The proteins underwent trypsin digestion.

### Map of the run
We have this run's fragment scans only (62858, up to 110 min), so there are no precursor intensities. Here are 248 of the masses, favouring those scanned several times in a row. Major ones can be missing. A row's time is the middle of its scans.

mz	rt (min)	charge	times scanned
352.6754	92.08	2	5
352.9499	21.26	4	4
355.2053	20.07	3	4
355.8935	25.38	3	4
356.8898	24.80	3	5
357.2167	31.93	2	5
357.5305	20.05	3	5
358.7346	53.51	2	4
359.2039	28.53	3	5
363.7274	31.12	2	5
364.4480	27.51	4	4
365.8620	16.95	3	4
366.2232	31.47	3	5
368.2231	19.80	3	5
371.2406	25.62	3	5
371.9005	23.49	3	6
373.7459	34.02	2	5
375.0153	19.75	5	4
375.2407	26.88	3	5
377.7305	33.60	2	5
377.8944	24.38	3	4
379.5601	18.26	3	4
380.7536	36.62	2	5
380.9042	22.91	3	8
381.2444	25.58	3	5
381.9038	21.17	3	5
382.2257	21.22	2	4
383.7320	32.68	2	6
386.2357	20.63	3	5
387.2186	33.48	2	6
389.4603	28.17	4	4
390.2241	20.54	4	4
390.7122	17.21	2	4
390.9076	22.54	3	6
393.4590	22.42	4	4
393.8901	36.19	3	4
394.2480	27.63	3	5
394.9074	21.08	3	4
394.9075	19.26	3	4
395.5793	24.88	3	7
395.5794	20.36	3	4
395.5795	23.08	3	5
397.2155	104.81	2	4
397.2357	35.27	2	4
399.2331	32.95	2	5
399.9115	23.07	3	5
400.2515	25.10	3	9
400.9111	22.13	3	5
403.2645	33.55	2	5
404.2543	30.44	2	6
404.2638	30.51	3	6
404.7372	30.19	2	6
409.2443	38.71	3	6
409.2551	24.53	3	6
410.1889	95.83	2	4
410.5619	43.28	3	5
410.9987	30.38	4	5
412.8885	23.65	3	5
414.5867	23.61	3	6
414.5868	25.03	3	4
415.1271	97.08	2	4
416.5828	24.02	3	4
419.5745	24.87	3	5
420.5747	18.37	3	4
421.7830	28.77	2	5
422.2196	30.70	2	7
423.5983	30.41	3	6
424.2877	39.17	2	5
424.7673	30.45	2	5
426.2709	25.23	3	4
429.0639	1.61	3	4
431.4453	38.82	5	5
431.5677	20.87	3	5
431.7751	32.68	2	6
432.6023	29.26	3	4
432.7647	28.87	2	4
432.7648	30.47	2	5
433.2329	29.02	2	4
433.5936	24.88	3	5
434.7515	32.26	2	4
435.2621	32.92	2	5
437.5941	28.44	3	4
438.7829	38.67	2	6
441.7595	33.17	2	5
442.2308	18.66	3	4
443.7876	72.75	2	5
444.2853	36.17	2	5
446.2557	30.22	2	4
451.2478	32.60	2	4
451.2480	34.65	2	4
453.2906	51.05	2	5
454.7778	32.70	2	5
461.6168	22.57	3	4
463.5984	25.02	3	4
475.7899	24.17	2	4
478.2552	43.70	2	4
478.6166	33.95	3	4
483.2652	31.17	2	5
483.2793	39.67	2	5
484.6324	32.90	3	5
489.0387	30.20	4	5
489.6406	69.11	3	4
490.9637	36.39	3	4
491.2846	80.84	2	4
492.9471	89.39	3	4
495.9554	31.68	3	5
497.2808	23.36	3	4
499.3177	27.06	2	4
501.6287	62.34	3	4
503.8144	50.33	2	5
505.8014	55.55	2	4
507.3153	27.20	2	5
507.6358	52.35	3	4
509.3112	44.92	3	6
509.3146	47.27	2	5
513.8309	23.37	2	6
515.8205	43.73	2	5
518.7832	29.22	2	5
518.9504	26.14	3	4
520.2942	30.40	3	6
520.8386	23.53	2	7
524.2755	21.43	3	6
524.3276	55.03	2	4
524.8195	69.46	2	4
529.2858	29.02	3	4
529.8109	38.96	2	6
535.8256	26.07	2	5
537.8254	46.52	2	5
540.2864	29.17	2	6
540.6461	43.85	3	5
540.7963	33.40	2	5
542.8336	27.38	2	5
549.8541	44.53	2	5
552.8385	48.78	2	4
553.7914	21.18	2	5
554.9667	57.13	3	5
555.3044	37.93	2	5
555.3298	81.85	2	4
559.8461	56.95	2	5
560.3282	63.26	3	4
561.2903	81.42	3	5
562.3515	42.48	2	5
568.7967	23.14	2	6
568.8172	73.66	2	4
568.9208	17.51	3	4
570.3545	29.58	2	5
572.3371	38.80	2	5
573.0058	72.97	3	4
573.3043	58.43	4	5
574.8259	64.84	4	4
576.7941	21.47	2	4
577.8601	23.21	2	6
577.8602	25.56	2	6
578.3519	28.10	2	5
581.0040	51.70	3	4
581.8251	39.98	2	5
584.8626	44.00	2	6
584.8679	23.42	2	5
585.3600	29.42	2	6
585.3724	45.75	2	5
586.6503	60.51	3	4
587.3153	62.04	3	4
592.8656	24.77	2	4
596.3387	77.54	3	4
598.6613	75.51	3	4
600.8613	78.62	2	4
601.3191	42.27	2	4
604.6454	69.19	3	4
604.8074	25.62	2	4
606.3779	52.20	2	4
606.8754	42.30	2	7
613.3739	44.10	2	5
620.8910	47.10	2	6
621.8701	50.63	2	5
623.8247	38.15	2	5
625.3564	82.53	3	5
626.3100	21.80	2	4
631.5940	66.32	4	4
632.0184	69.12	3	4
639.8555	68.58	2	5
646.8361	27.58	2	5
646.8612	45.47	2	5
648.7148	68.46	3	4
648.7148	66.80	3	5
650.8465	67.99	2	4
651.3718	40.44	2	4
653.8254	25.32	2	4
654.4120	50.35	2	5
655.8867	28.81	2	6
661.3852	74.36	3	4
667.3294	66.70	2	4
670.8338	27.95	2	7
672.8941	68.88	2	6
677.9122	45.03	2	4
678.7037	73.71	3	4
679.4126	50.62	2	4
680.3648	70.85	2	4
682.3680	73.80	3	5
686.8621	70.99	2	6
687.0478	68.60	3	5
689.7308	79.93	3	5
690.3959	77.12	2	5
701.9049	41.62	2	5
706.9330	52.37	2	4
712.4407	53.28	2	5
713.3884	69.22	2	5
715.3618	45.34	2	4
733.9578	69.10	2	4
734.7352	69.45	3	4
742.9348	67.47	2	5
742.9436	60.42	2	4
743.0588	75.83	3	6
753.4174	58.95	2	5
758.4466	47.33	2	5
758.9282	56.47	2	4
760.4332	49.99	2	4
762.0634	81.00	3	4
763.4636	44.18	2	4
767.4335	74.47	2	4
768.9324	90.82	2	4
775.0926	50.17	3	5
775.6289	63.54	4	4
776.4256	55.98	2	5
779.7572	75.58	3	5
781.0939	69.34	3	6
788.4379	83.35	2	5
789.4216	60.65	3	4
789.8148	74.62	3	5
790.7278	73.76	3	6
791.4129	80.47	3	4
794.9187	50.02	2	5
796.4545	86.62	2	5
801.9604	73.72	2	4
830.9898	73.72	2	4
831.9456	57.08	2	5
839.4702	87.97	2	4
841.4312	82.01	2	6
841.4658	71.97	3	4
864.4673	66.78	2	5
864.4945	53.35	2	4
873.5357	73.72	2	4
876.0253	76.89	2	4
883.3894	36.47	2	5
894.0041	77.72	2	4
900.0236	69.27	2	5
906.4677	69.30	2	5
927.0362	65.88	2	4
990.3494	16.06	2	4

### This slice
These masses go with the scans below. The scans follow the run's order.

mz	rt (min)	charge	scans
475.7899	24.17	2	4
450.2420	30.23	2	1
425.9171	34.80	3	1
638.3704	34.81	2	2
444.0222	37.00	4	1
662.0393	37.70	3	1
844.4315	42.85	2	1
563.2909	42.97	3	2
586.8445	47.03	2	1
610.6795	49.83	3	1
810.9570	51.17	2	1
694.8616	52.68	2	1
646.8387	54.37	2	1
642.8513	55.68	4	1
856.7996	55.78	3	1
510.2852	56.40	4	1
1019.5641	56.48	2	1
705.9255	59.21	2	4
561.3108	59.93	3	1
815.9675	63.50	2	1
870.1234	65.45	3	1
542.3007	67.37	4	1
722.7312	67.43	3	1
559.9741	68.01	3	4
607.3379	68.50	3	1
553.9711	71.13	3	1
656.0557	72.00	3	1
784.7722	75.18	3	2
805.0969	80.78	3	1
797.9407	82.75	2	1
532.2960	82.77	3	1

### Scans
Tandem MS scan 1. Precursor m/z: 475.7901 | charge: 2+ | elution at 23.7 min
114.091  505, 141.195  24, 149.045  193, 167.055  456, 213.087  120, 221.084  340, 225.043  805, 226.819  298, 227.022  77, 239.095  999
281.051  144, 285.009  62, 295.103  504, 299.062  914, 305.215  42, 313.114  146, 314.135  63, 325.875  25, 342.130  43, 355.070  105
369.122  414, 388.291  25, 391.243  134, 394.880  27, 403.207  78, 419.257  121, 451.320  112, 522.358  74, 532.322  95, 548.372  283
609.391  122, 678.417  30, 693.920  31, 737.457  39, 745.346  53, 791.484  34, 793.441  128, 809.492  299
Labelled peaks: nothing assigned
Best hit: no reliable match

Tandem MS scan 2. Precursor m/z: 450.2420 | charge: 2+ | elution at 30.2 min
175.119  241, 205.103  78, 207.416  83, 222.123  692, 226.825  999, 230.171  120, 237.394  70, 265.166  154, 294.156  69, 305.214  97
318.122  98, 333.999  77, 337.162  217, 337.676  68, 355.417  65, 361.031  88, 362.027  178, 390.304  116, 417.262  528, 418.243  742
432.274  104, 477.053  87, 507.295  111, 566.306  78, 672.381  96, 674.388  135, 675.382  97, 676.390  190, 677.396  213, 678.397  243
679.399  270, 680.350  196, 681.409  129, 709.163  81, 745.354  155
Labelled peaks: nothing assigned
Best hit: no reliable match

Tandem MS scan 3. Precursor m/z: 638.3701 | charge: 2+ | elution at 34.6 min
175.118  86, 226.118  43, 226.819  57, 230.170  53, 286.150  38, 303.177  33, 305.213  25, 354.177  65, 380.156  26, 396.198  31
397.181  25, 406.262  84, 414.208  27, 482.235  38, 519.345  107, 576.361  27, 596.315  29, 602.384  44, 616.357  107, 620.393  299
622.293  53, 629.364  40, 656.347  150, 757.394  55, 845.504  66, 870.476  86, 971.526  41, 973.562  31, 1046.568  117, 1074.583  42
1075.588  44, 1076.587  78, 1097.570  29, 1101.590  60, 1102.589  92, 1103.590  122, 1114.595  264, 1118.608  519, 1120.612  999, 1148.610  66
Labelled peaks:
y1	175.118
y2-NH3	286.150
y2	303.177
whole tag	305.213
int(PQQ)	354.177
b1	406.262
y3-NH3	414.208
int(PQQQ)	482.235
b2	519.345
b3-H2O	602.384
b3	620.393
parent-H2O^2	629.364
y5	656.347
y6	757.394
b5	845.504
y7	870.476
b6	973.562
Best hit: (tmtpro)-TLTPQQQR
Certainty: 0.99

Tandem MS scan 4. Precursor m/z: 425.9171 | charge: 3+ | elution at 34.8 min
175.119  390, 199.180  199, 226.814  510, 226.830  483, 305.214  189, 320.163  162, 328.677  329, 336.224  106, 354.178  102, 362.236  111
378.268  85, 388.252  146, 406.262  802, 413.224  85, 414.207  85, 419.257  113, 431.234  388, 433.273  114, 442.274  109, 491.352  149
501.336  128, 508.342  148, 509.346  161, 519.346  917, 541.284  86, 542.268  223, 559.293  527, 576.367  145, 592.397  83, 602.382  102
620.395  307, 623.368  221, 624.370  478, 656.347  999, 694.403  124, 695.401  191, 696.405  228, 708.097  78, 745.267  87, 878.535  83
The same neutral mass as scan 3, at another charge and at about the same time. Shared peaks include scan 3's b1, b2, b3, y1 and y5.
Labelled peaks:
y1	175.119
whole tag	305.214
y5-NH3^2	320.163
y5^2	328.677
int(PQQ)	354.178
a1	378.268
b1	406.262
y3-H2O	413.224
y3-NH3	414.207
y3	431.234
a2	491.352
b2-H2O	501.336
b2	519.346
y4-H2O	541.284
y4-NH3	542.268
y4	559.293
a3	592.397
b3-H2O	602.382
b3	620.395
y5	656.347
Best hit: (tmtpro)-TLTPQQQR
Certainty: 0.99

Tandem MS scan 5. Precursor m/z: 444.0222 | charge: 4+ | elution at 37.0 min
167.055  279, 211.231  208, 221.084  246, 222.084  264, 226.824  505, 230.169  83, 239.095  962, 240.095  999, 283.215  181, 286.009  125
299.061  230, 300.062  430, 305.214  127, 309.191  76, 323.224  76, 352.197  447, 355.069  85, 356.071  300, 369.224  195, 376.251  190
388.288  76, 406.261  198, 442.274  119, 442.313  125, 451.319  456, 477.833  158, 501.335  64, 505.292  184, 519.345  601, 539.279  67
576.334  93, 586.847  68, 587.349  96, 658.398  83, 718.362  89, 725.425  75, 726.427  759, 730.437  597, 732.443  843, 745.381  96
Labelled peaks:
whole tag	305.214
b1	376.251
y2^2	442.313
y1	451.319
y3^2	477.833
b2	505.292
b3	576.334
Best hit: (tmtpro)-AEANEAK(tmtpro)K(tmtpro)
Certainty: 0.90

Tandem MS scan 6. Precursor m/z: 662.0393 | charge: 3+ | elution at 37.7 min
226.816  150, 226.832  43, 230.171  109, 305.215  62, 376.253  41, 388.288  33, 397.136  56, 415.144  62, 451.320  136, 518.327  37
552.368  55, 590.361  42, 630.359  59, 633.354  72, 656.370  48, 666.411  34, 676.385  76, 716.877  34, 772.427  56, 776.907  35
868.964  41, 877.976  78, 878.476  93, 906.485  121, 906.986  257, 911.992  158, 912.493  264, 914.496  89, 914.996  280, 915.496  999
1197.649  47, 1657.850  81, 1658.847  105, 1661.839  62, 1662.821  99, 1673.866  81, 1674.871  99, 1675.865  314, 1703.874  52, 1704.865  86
Labelled peaks:
whole tag	305.215
b1	376.253
y1	451.320
b3	518.327
y2	552.368
b4	633.354
parent-NH3^3	656.370
y3	666.411
y9^2	676.385
b11^2	716.877
b5-NH3	772.427
Best hit: (tmtpro)-AAADRLNTSNNTK(tmtpro)
Certainty: 0.90

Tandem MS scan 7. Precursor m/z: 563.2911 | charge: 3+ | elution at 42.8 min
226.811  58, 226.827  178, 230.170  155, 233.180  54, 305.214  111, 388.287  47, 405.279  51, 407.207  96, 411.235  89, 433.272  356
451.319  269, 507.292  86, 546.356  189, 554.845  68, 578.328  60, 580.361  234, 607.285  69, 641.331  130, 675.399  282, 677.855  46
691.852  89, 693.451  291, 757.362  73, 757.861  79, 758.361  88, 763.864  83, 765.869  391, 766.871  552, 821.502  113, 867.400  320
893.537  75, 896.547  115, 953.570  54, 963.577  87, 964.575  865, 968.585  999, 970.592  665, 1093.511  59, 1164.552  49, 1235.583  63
Labelled peaks:
whole tag	305.214
y3	407.207
b5^2	411.235
b2	507.292
b3	578.328
y5	607.285
b9^2	641.331
b10^2	691.852
y7	867.400
y9-NH3	1093.511
y10-NH3	1164.552
y11-NH3	1235.583
Best hit: (tmtpro)-MAASRPYAETMR
Certainty: 0.99

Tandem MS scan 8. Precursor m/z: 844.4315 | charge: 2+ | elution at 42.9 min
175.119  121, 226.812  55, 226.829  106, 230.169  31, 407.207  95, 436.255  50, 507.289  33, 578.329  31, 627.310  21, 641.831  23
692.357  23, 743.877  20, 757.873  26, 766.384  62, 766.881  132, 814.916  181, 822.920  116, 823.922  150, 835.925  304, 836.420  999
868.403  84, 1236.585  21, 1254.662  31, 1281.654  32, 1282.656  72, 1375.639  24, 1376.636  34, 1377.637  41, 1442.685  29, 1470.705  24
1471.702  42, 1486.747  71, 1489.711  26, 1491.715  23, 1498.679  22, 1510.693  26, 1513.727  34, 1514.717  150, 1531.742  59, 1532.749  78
The same neutral mass as scan 7, at another charge and at about the same time. Recurring here: that scan's b2, b3 and y3.
Labelled peaks:
y1	175.119
y3	407.207
b1	436.255
b2	507.289
b3	578.329
parent-NH3^2	835.925
b9	1281.654
Best hit: (tmtpro)-MAASRPYAETMR
Certainty: 0.90

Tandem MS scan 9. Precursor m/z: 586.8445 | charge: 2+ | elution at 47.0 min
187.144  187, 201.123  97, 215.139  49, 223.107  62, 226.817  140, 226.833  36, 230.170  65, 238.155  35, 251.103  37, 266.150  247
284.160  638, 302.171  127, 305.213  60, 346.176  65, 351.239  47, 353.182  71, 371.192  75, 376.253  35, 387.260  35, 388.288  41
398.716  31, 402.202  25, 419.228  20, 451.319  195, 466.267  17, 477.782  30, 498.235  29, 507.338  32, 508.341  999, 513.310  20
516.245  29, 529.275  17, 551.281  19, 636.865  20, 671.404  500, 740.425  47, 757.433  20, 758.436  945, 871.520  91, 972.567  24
Labelled peaks:
int(TI-CO)	187.144
b2	201.123
int(TI)	215.139
int(SY-CO)	223.107
int(SY)	251.103
b3-H2O	284.160
b3	302.171
whole tag	305.213
y1	451.319
y6-H2O^2	477.782
y2	508.341
y3	671.404
y4-H2O	740.425
y4	758.436
y5	871.520
y6	972.567
Best hit: LSTISYGK(tmtpro)
Certainty: 0.99

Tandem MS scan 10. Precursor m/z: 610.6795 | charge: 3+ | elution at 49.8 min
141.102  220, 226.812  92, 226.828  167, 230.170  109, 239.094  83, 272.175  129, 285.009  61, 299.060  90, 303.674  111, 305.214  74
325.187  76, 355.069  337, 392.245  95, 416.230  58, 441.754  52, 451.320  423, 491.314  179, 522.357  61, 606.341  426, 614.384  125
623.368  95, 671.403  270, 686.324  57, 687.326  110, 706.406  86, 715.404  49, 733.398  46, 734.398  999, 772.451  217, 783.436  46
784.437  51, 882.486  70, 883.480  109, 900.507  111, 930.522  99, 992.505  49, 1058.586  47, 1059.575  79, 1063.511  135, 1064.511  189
Labelled peaks:
whole tag	305.214
int(QPV)	325.187
b1	392.245
y5-H2O^2	441.754
y1	451.320
b2	491.314
b3	606.341
y2	614.384
y3	671.403
a4	706.406
b4	734.398
y4	772.451
y5-NH3	883.480
y5	900.507
b6	930.522
b7	1058.586
Best hit: (tmtpro)-SVDQPVQTGYK(tmtpro)
Certainty: 0.99

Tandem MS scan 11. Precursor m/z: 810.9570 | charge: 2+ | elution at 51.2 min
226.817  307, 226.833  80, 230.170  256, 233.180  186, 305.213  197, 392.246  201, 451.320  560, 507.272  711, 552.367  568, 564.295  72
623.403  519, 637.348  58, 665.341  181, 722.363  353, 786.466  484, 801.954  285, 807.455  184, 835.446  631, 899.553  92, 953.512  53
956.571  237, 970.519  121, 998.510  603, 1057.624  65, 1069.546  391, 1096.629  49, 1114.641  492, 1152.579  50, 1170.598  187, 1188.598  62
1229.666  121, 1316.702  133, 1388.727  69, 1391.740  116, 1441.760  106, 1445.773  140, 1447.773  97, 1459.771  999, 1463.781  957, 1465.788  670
Labelled peaks:
whole tag	305.213
b1	392.246
y1	451.320
b2	507.272
y2	552.367
b3	564.295
y3	623.403
a4	637.348
b4	665.341
b5	722.363
y4	786.466
parent-H2O^2	801.954
a6	807.455
b6	835.446
y5	899.553
y6	956.571
a7	970.519
b7	998.510
y7	1057.624
b8	1069.546
y8-H2O	1096.629
y8	1114.641
b9-H2O	1152.579
b9	1170.598
y9	1229.666
Best hit: (tmtpro)-SDGTGLYATK(tmtpro)
Certainty: 0.99

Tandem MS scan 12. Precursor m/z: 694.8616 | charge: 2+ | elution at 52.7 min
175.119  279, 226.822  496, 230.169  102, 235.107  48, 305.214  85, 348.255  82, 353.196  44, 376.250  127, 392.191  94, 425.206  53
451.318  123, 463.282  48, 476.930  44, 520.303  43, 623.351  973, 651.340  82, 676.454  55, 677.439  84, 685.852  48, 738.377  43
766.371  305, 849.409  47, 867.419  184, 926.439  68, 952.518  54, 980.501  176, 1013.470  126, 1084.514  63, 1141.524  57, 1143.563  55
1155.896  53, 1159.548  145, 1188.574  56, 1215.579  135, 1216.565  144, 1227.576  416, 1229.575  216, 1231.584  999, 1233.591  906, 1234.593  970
Labelled peaks:
y1	175.119
whole tag	305.214
a1	348.255
b1	376.250
y3-NH3	392.191
b2	463.282
b3	520.303
y5	623.351
b4	651.340
parent-H2O^2	685.852
y6	738.377
b5	766.371
b6-H2O	849.409
b6	867.419
y8	926.439
b7	980.501
y9	1013.470
b8	1143.563
Best hit: (tmtpro)-ASGMDTLYAR
Certainty: 0.99

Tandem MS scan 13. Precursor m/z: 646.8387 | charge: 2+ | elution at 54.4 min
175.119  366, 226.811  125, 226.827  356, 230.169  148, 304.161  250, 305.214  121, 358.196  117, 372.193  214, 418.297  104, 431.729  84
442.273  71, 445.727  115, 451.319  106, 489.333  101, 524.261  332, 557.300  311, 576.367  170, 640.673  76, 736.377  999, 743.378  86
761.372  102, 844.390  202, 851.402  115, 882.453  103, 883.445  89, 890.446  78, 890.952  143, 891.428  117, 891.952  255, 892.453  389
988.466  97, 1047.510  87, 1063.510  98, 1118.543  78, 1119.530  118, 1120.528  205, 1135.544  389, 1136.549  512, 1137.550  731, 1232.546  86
Labelled peaks:
y1	175.119
y2	304.161
whole tag	305.214
b1	442.273
b4^2	445.727
b2	557.300
y5	736.377
b3	743.378
y6	851.402
b4	890.446
Best hit: (tmtpro)-HDWFVER
Certainty: 0.99

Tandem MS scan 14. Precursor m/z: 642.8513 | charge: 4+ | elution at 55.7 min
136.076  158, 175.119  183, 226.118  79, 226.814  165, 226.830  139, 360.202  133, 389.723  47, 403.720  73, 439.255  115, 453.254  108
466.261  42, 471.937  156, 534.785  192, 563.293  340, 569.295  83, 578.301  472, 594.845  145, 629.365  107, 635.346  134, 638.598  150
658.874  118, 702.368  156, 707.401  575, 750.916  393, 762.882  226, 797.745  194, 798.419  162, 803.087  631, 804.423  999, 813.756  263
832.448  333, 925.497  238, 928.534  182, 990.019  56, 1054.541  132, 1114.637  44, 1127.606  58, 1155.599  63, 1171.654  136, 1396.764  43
Labelled peaks:
Y immonium	136.076
y1	175.119
int(PQ)	226.118
b3^2	360.202
b4^2	403.720
b5^2	453.254
y12^3	471.937
b6^2	534.785
y4	563.293
b7-H2O^2	569.295
b7^2	578.301
y10^2	594.845
parent-NH3^4	638.598
y11^2	658.874
b3-NH3	702.368
y12^2	707.401
y13^2	750.916
b11^2	762.882
y14^2	832.448
b14^2	925.497
y7-NH3	928.534
y17^2	990.019
y18^2	1054.541
y9-NH3	1114.637
a7	1127.606
b7	1155.599
y10-NH3	1171.654
y12-NH3	1396.764
Best hit: (tmtpro)-REESVYSPQGSVLLRPQYR
Certainty: 0.99

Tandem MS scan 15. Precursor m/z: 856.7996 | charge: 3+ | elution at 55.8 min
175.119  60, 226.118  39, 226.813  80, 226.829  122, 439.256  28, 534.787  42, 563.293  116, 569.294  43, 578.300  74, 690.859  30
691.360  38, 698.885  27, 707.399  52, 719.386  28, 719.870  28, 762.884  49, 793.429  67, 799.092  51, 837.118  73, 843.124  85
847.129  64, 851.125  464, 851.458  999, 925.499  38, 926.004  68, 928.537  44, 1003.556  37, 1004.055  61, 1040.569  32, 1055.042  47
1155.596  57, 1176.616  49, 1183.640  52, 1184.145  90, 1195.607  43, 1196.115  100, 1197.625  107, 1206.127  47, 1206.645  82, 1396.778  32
The same neutral mass as scan 14, at another charge and at about the same time. Recurring here: that scan's b6^2, b7, b7^2, b11^2, b14^2, y1, y4 and y12^2.
Labelled peaks:
y1	175.119
b6^2	534.787
y4	563.293
b7-H2O^2	569.294
b7^2	578.300
b9^2	690.859
b9^2+i	691.360
y12-NH3^2	698.885
y12^2	707.399
y5	719.386
b11^2	762.884
parent-NH3^3	851.125
parent-NH3^3+i	851.458
b14^2	925.499
b14^2+i	926.004
y7-NH3	928.537
b15^2	1003.556
b15^2+i	1004.055
b7	1155.596
b18^2	1197.625
y12-NH3	1396.778
Best hit: (tmtpro)-REESVYSPQGSVLLRPQYR
Certainty: 0.90

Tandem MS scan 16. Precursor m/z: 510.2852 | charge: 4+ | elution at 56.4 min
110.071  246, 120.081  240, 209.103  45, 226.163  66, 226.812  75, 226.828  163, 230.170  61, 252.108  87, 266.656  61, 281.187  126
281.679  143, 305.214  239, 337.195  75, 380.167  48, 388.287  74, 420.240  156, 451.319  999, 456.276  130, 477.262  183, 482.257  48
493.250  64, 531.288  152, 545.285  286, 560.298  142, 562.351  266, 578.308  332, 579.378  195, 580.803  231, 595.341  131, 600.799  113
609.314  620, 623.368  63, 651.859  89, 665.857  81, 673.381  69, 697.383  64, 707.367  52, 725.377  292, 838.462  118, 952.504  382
Labelled peaks:
H immonium	110.071
F immonium	120.081
int(HA)	209.103
y1^2	226.163
int(NH)	252.108
y2-NH3^2	281.679
whole tag	305.214
int(NHAG)	380.167
b1	420.240
y1	451.319
b2	477.262
b7^2	545.285
b3-H2O	560.298
y2-NH3	562.351
b3	578.308
y2	579.378
b8^2	580.803
b9-NH3^2	600.799
b9^2	609.314
b10^2	665.857
a4	697.383
b4-H2O	707.367
b4	725.377
b5	838.462
b6	952.504
Best hit: (tmtpro)-DGTFINHAGLEQK(tmtpro)
Certainty: 0.99

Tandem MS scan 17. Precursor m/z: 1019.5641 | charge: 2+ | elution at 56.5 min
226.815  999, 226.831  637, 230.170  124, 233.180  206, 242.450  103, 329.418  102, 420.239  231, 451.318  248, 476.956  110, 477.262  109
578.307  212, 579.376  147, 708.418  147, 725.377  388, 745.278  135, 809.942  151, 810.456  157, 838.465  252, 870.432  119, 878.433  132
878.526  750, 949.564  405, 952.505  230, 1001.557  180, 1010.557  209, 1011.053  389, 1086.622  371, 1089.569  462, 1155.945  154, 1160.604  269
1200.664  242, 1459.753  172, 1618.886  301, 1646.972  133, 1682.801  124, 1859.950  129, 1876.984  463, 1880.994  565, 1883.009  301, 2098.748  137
The same neutral mass as scan 16, at another charge and at about the same time. Recurring here: that scan's b1, b2, b3, b4, b5, b6, y1 and y2.
Labelled peaks:
b1	420.239
y1	451.318
b2	477.262
b3	578.307
y2	579.376
y3	708.418
b4	725.377
y12^2	809.942
b5	838.465
y5	878.526
y6	949.564
b6	952.505
parent-H2O^2	1010.557
parent-NH3^2	1011.053
y7	1086.622
b7	1089.569
b8	1160.604
y8	1200.664
b11	1459.753
y12	1618.886
Best hit: (tmtpro)-DGTFINHAGLEQK(tmtpro)
Certainty: 0.99

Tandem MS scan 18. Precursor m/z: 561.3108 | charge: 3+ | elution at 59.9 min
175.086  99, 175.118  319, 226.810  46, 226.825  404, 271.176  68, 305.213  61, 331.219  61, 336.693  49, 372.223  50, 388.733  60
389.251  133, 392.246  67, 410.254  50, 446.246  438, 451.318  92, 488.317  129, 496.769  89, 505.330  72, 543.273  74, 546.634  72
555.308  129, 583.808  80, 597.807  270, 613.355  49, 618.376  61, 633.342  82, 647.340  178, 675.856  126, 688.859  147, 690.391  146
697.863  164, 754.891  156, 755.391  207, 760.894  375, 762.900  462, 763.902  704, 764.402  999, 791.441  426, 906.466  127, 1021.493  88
Labelled peaks:
y1	175.118
y2-NH3	271.176
whole tag	305.213
b3^2	331.219
y5-H2O^2	336.693
y3-NH3	372.223
b4^2	388.733
y3	389.251
b1	392.246
b5^2	446.246
y4	488.317
b6^2	496.769
b2	505.330
parent-H2O^3	555.308
b7^2	597.807
b8^2	647.340
b9-H2O^2	688.859
y5	690.391
b9^2	697.863
y6	791.441
y7	906.466
y8	1021.493
Best hit: (tmtpro)-SLRDDTW(ox)VTLR
Certainty: 0.90

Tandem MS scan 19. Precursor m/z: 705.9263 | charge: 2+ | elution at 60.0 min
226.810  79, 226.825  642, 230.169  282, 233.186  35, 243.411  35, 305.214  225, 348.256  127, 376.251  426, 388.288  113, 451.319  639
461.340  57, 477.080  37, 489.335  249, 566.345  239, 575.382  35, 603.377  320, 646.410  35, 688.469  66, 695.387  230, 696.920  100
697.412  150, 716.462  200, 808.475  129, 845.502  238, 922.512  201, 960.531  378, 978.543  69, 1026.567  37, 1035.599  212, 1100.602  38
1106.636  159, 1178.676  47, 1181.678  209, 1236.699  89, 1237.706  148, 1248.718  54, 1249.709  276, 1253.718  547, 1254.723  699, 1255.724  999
Labelled peaks:
whole tag	305.214
a1	348.256
b1	376.251
y1	451.319
a2	461.340
b2	489.335
y2	566.345
a3	575.382
b3	603.377
a4	688.469
y3	695.387
parent-H2O^2	696.920
parent-NH3^2	697.412
b4	716.462
y4	808.475
b5	845.502
y5	922.512
b6	960.531
y6	1035.599
Best hit: (tmtpro)-ALNLQ(deam)DK(tmtpro)
Certainty: 0.99

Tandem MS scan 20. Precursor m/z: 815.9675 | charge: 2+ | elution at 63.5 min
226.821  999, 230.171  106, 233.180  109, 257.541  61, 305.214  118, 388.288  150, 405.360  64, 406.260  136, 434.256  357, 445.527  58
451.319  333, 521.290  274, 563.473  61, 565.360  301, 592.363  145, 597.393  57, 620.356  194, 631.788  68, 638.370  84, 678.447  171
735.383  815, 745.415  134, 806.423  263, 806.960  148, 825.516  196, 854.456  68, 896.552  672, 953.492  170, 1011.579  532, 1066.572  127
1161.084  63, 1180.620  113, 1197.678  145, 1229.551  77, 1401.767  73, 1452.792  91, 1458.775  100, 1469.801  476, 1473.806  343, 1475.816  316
Labelled peaks:
whole tag	305.214
a1	406.260
b1	434.256
y1	451.319
b2	521.290
y2	565.360
a3	592.363
b3	620.356
y3	678.447
b4	735.383
b5	806.423
parent-H2O^2	806.960
y4	825.516
y5	896.552
b6	953.492
y6	1011.579
b7	1066.572
b8	1180.620
y8	1197.678
Best hit: (tmtpro)-ESVN(deam)AFLNK(tmtpro)
Certainty: 0.99

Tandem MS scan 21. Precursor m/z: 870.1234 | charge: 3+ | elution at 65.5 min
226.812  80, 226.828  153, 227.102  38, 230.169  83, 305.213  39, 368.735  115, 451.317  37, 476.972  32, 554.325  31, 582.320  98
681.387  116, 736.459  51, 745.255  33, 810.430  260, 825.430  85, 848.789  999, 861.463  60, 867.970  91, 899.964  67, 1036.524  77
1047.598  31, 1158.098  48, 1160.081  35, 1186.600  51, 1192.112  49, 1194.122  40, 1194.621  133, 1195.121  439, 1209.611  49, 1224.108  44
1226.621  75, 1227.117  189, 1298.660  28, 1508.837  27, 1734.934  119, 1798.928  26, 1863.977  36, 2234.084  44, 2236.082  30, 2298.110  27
Labelled peaks:
whole tag	305.213
y3^2	368.735
y1	451.317
a3	554.325
b3	582.320
b4	681.387
y3	736.459
b5	810.430
parent-CH4SO^3	848.789
y12-CH4SO^2	867.970
y12^2	899.964
b7	1036.524
b9	1298.660
y10-CH4SO	1508.837
y12-CH4SO	1734.934
y12	1798.928
y13-CH4SO	1863.977
Best hit: (tmtpro)-GGYVEPEYVQAM(ox)LDREK(tmtpro)
Certainty: 0.90

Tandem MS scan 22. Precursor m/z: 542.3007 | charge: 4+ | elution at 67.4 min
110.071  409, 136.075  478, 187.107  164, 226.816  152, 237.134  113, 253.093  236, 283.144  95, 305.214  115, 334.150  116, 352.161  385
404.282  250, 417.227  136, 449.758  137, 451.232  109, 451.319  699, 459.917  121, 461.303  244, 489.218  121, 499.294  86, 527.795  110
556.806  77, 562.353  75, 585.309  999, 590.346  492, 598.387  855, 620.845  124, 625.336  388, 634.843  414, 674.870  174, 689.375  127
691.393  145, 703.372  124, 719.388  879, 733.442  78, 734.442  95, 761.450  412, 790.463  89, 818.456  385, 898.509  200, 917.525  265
Labelled peaks:
H immonium	110.071
Y immonium	136.075
int(VH)	237.134
int(HD)	253.093
whole tag	305.214
int(VHD)	352.161
b1	404.282
y7^3	417.227
y4^2	449.758
int(VVHD)	451.232
y1	451.319
b2	461.303
int(HDVH)	489.218
y5^2	499.294
b7^2	527.795
y6^2	556.806
a3	562.353
b8^2	585.309
b3	590.346
y2	598.387
y7^2	625.336
b9^2	634.843
y8^2	674.870
a4	691.393
b10^2	703.372
b4	719.388
y3	761.450
a5	790.463
b5	818.456
y4	898.509
b6	917.525
Best hit: (tmtpro)-VGEEVVHDVHYFK(tmtpro)
Certainty: 0.99

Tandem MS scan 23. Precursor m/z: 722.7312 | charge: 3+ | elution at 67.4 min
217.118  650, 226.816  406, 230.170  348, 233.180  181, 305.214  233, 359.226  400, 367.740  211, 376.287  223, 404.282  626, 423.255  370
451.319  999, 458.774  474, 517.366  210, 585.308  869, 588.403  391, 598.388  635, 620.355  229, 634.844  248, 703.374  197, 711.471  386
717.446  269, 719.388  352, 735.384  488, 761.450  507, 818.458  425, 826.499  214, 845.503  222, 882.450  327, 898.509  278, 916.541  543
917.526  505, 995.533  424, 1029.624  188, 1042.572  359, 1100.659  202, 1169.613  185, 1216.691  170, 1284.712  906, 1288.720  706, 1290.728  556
Same neutral mass as scan 22, at another charge and at about the same time. The peaks in common include scan 22's b6, b8^2, b9^2, b10^2, y1, y2, y3 and y4.
Labelled peaks:
whole tag	305.214
a1	376.287
b1	404.282
y1	451.319
b8^2	585.308
y2	598.388
b9^2	634.844
b10^2	703.374
b4	719.388
y3	761.450
b5	818.458
y4	898.509
b6	917.526
b8	1169.613
Best hit: (tmtpro)-VGEEVVHDVHYFK(tmtpro)
Certainty: 0.99
Probable co-eluting peptide: (tmtpro)-VTDDFIK(tmtpro) (2+), giving b3 620.355, y3 711.471, b4 735.384, y4 826.499, b5 882.450, b6 995.533, y6 1042.572

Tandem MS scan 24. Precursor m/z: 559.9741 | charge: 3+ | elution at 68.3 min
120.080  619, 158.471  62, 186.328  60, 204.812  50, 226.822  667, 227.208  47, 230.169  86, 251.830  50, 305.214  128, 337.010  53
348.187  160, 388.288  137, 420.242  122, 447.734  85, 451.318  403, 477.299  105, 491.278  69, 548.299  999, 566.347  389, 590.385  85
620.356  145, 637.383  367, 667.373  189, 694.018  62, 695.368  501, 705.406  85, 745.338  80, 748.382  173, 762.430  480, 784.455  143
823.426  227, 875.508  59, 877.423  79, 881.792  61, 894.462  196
Labelled peaks:
F immonium	120.080
whole tag	305.214
b1	420.242
y1	451.318
b2	491.278
b3	548.299
y2	566.347
y3-NH3	620.356
y3	637.383
a4	667.373
b4	695.368
y4	784.455
b5	823.426
b6	894.462
Best hit: (tmtpro)-DAGFQAFADK(tmtpro)
Certainty: 0.99

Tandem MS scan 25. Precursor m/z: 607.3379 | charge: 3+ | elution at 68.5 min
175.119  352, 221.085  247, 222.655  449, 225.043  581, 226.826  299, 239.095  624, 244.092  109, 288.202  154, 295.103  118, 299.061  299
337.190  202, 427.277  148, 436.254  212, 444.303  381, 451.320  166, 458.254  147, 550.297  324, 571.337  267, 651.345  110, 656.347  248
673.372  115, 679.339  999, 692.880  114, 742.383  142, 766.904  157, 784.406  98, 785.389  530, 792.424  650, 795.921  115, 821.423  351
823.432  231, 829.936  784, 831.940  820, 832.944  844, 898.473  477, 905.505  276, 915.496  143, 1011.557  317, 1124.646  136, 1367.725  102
Labelled peaks:
y1	175.119
y3^2	222.655
int(NE)	244.092
y2	288.202
y5^2	337.190
y3-NH3	427.277
b1	436.254
y3	444.303
y7^2	458.254
b2	550.297
y9^2	571.337
a3	651.345
y5-NH3	656.347
y5	673.372
b3	679.339
y11^2	692.880
b10^2	766.904
y6-H2O	784.406
y6-NH3	785.389
b4	792.424
y7-NH3	898.473
b5	905.505
y7	915.496
y8-NH3	1011.557
y9-NH3	1124.646
y11-NH3	1367.725
Best hit: (tmtpro)-MNELLIENDRLR
Certainty: 0.80
Lower-ranked matches: (tmtpro)-MNELLLENDRLR, 0.20
Leucine and isoleucine cannot be told apart here.

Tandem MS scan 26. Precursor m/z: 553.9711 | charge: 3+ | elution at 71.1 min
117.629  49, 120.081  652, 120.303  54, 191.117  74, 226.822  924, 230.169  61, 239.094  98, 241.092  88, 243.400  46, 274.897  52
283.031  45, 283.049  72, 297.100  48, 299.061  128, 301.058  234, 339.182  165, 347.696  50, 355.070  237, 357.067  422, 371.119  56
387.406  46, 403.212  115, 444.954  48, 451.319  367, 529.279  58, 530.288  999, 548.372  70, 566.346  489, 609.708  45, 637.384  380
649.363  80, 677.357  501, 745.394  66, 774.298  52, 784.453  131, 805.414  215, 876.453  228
Compared with scan 24, this peptide measures about 18.01 Da lighter. Recurring here: scan 24's y1, y2, y3 and y4. Shifted by that mass: scan 24's b3 to 530.288, b4 to 677.357, b5 to 805.414, b6 to 876.453.
Labelled peaks:
F immonium	120.081
y1	451.319
b3	530.288
y2	566.346
y3	637.384
a4	649.363
b4	677.357
y4	784.453
b5	805.414
b6	876.453
Best hit: (tmtpro)-D(-h2o)AGFQAFADK(tmtpro)
Certainty: 0.85

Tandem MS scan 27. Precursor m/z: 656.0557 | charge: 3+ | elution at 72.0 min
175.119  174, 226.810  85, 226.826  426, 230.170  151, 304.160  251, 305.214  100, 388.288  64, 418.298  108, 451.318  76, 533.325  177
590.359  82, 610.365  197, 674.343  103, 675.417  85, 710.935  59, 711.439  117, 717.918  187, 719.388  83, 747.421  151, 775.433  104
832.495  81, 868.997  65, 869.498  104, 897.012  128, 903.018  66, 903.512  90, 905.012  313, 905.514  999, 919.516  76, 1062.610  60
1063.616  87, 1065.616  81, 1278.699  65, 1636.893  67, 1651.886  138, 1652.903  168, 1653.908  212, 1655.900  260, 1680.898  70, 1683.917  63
Labelled peaks:
y1	175.119
y2	304.160
whole tag	305.214
b1	418.298
b2	533.325
b5^2	590.359
y8^2	610.365
y6	674.343
b7^2	675.417
b8^2	710.935
b4	747.421
Best hit: (tmtpro)-LDVDK(tmtpro)LGALEER
Certainty: 0.99

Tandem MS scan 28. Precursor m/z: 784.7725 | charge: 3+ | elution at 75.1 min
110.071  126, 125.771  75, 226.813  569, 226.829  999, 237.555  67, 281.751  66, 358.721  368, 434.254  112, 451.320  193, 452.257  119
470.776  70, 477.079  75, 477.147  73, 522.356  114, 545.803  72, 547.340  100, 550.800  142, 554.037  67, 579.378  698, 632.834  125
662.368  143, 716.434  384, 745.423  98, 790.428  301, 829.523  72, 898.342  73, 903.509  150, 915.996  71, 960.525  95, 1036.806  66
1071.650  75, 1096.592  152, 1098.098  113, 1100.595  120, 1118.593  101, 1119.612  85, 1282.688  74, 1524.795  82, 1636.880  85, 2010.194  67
Labelled peaks:
H immonium	110.071
y4^2	358.721
b1	434.254
y1	451.320
y6-H2O^2	470.776
y2	522.356
b2	547.340
y3	579.378
b3	662.368
y4	716.434
b4	790.428
y5	829.523
b5	903.509
b6	960.525
y7	1071.650
b8-H2O	1100.595
b8	1118.593
b12	1636.880
Best hit: (tmtpro)-ELDQLGGTYLELHGAK(tmtpro)
Certainty: 0.99

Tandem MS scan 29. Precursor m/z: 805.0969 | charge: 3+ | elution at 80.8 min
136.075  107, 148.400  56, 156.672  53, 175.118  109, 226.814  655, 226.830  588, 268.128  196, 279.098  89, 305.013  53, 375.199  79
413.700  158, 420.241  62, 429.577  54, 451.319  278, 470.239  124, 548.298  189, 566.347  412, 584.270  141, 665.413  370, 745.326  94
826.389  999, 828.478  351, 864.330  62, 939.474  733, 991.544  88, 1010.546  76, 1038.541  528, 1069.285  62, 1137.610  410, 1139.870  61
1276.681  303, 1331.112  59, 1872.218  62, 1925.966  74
Labelled peaks:
Y immonium	136.075
int(YD)	279.098
b1	420.241
y1	451.319
b3	548.298
y2	566.347
y3	665.413
b5	826.389
y4	828.478
b6	939.474
y5	991.544
a7	1010.546
b7	1038.541
b8	1137.610
y8	1276.681
Best hit: (tmtpro)-DGAYDLVVPSTYYVDK(tmtpro)
Certainty: 0.99

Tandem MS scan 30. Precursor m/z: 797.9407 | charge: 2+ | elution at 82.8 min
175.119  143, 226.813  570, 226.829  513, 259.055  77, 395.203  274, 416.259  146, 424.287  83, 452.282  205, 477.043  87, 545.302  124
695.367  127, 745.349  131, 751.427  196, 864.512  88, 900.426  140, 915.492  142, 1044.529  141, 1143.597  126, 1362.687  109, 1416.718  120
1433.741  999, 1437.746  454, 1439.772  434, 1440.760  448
Labelled peaks:
y1	175.119
y3	416.259
a1	424.287
b1	452.282
y4	545.302
b4	751.427
b5	864.512
y8	915.492
y9	1044.529
y10	1143.597
Best hit: (tmtpro)-FVEALGEELQR
Certainty: 0.99

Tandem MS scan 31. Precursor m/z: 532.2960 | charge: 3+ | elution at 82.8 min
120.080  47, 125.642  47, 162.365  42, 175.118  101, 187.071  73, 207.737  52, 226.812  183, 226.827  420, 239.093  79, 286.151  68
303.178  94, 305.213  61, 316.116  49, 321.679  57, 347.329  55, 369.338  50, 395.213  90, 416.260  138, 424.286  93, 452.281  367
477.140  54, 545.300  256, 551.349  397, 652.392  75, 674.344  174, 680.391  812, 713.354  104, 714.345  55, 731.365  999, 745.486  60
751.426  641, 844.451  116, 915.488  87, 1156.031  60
Same neutral mass as scan 30, in a different charge state and at about the same time. Shared peaks include that scan's b1, b4, y1, y3, y4 and y8.
Labelled peaks:
F immonium	120.080
y1	175.118
int(GE)	187.071
y2-NH3	286.151
y2	303.178
whole tag	305.213
y3	416.260
a1	424.286
b1	452.281
y4	545.300
b2	551.349
a3	652.392
y5	674.344
b3	680.391
y6-H2O	713.354
y6-NH3	714.345
y6	731.365
b4	751.426
y7	844.451
y8	915.488
Best hit: (tmtpro)-FVEALGEELQR
Certainty: 0.99

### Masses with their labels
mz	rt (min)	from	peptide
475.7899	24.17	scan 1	no label
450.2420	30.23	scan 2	no label
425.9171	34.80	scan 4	(tmtpro)-TLTPQQQR
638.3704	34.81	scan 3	(tmtpro)-TLTPQQQR
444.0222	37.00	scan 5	(tmtpro)-AEANEAK(tmtpro)K(tmtpro)
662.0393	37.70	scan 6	(tmtpro)-AAADRLNTSNNTK(tmtpro)
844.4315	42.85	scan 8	(tmtpro)-MAASRPYAETMR
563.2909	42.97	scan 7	(tmtpro)-MAASRPYAETMR
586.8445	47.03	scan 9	LSTISYGK(tmtpro)
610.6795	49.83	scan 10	(tmtpro)-SVDQPVQTGYK(tmtpro)
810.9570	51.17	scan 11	(tmtpro)-SDGTGLYATK(tmtpro)
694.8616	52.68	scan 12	(tmtpro)-ASGMDTLYAR
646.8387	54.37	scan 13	(tmtpro)-HDWFVER
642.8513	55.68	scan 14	(tmtpro)-REESVYSPQGSVLLRPQYR
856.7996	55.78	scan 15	(tmtpro)-REESVYSPQGSVLLRPQYR
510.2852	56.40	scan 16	(tmtpro)-DGTFINHAGLEQK(tmtpro)
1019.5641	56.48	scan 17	(tmtpro)-DGTFINHAGLEQK(tmtpro)
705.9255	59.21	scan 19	(tmtpro)-ALNLQ(deam)DK(tmtpro)
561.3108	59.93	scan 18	(tmtpro)-SLRDDTW(ox)VTLR
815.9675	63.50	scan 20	(tmtpro)-ESVN(deam)AFLNK(tmtpro)
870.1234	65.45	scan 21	(tmtpro)-GGYVEPEYVQAM(ox)LDREK(tmtpro)
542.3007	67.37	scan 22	(tmtpro)-VGEEVVHDVHYFK(tmtpro)
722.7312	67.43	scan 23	(tmtpro)-VGEEVVHDVHYFK(tmtpro)
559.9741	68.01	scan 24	(tmtpro)-DAGFQAFADK(tmtpro)
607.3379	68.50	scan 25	(tmtpro)-MNELLIENDRLR (I or L uncertain)
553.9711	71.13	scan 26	(tmtpro)-D(-h2o)AGFQAFADK(tmtpro)
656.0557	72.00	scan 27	(tmtpro)-LDVDK(tmtpro)LGALEER
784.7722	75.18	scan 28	(tmtpro)-ELDQLGGTYLELHGAK(tmtpro)
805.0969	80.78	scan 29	(tmtpro)-DGAYDLVVPSTYYVDK(tmtpro)
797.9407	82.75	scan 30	(tmtpro)-FVEALGEELQR
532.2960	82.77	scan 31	(tmtpro)-FVEALGEELQR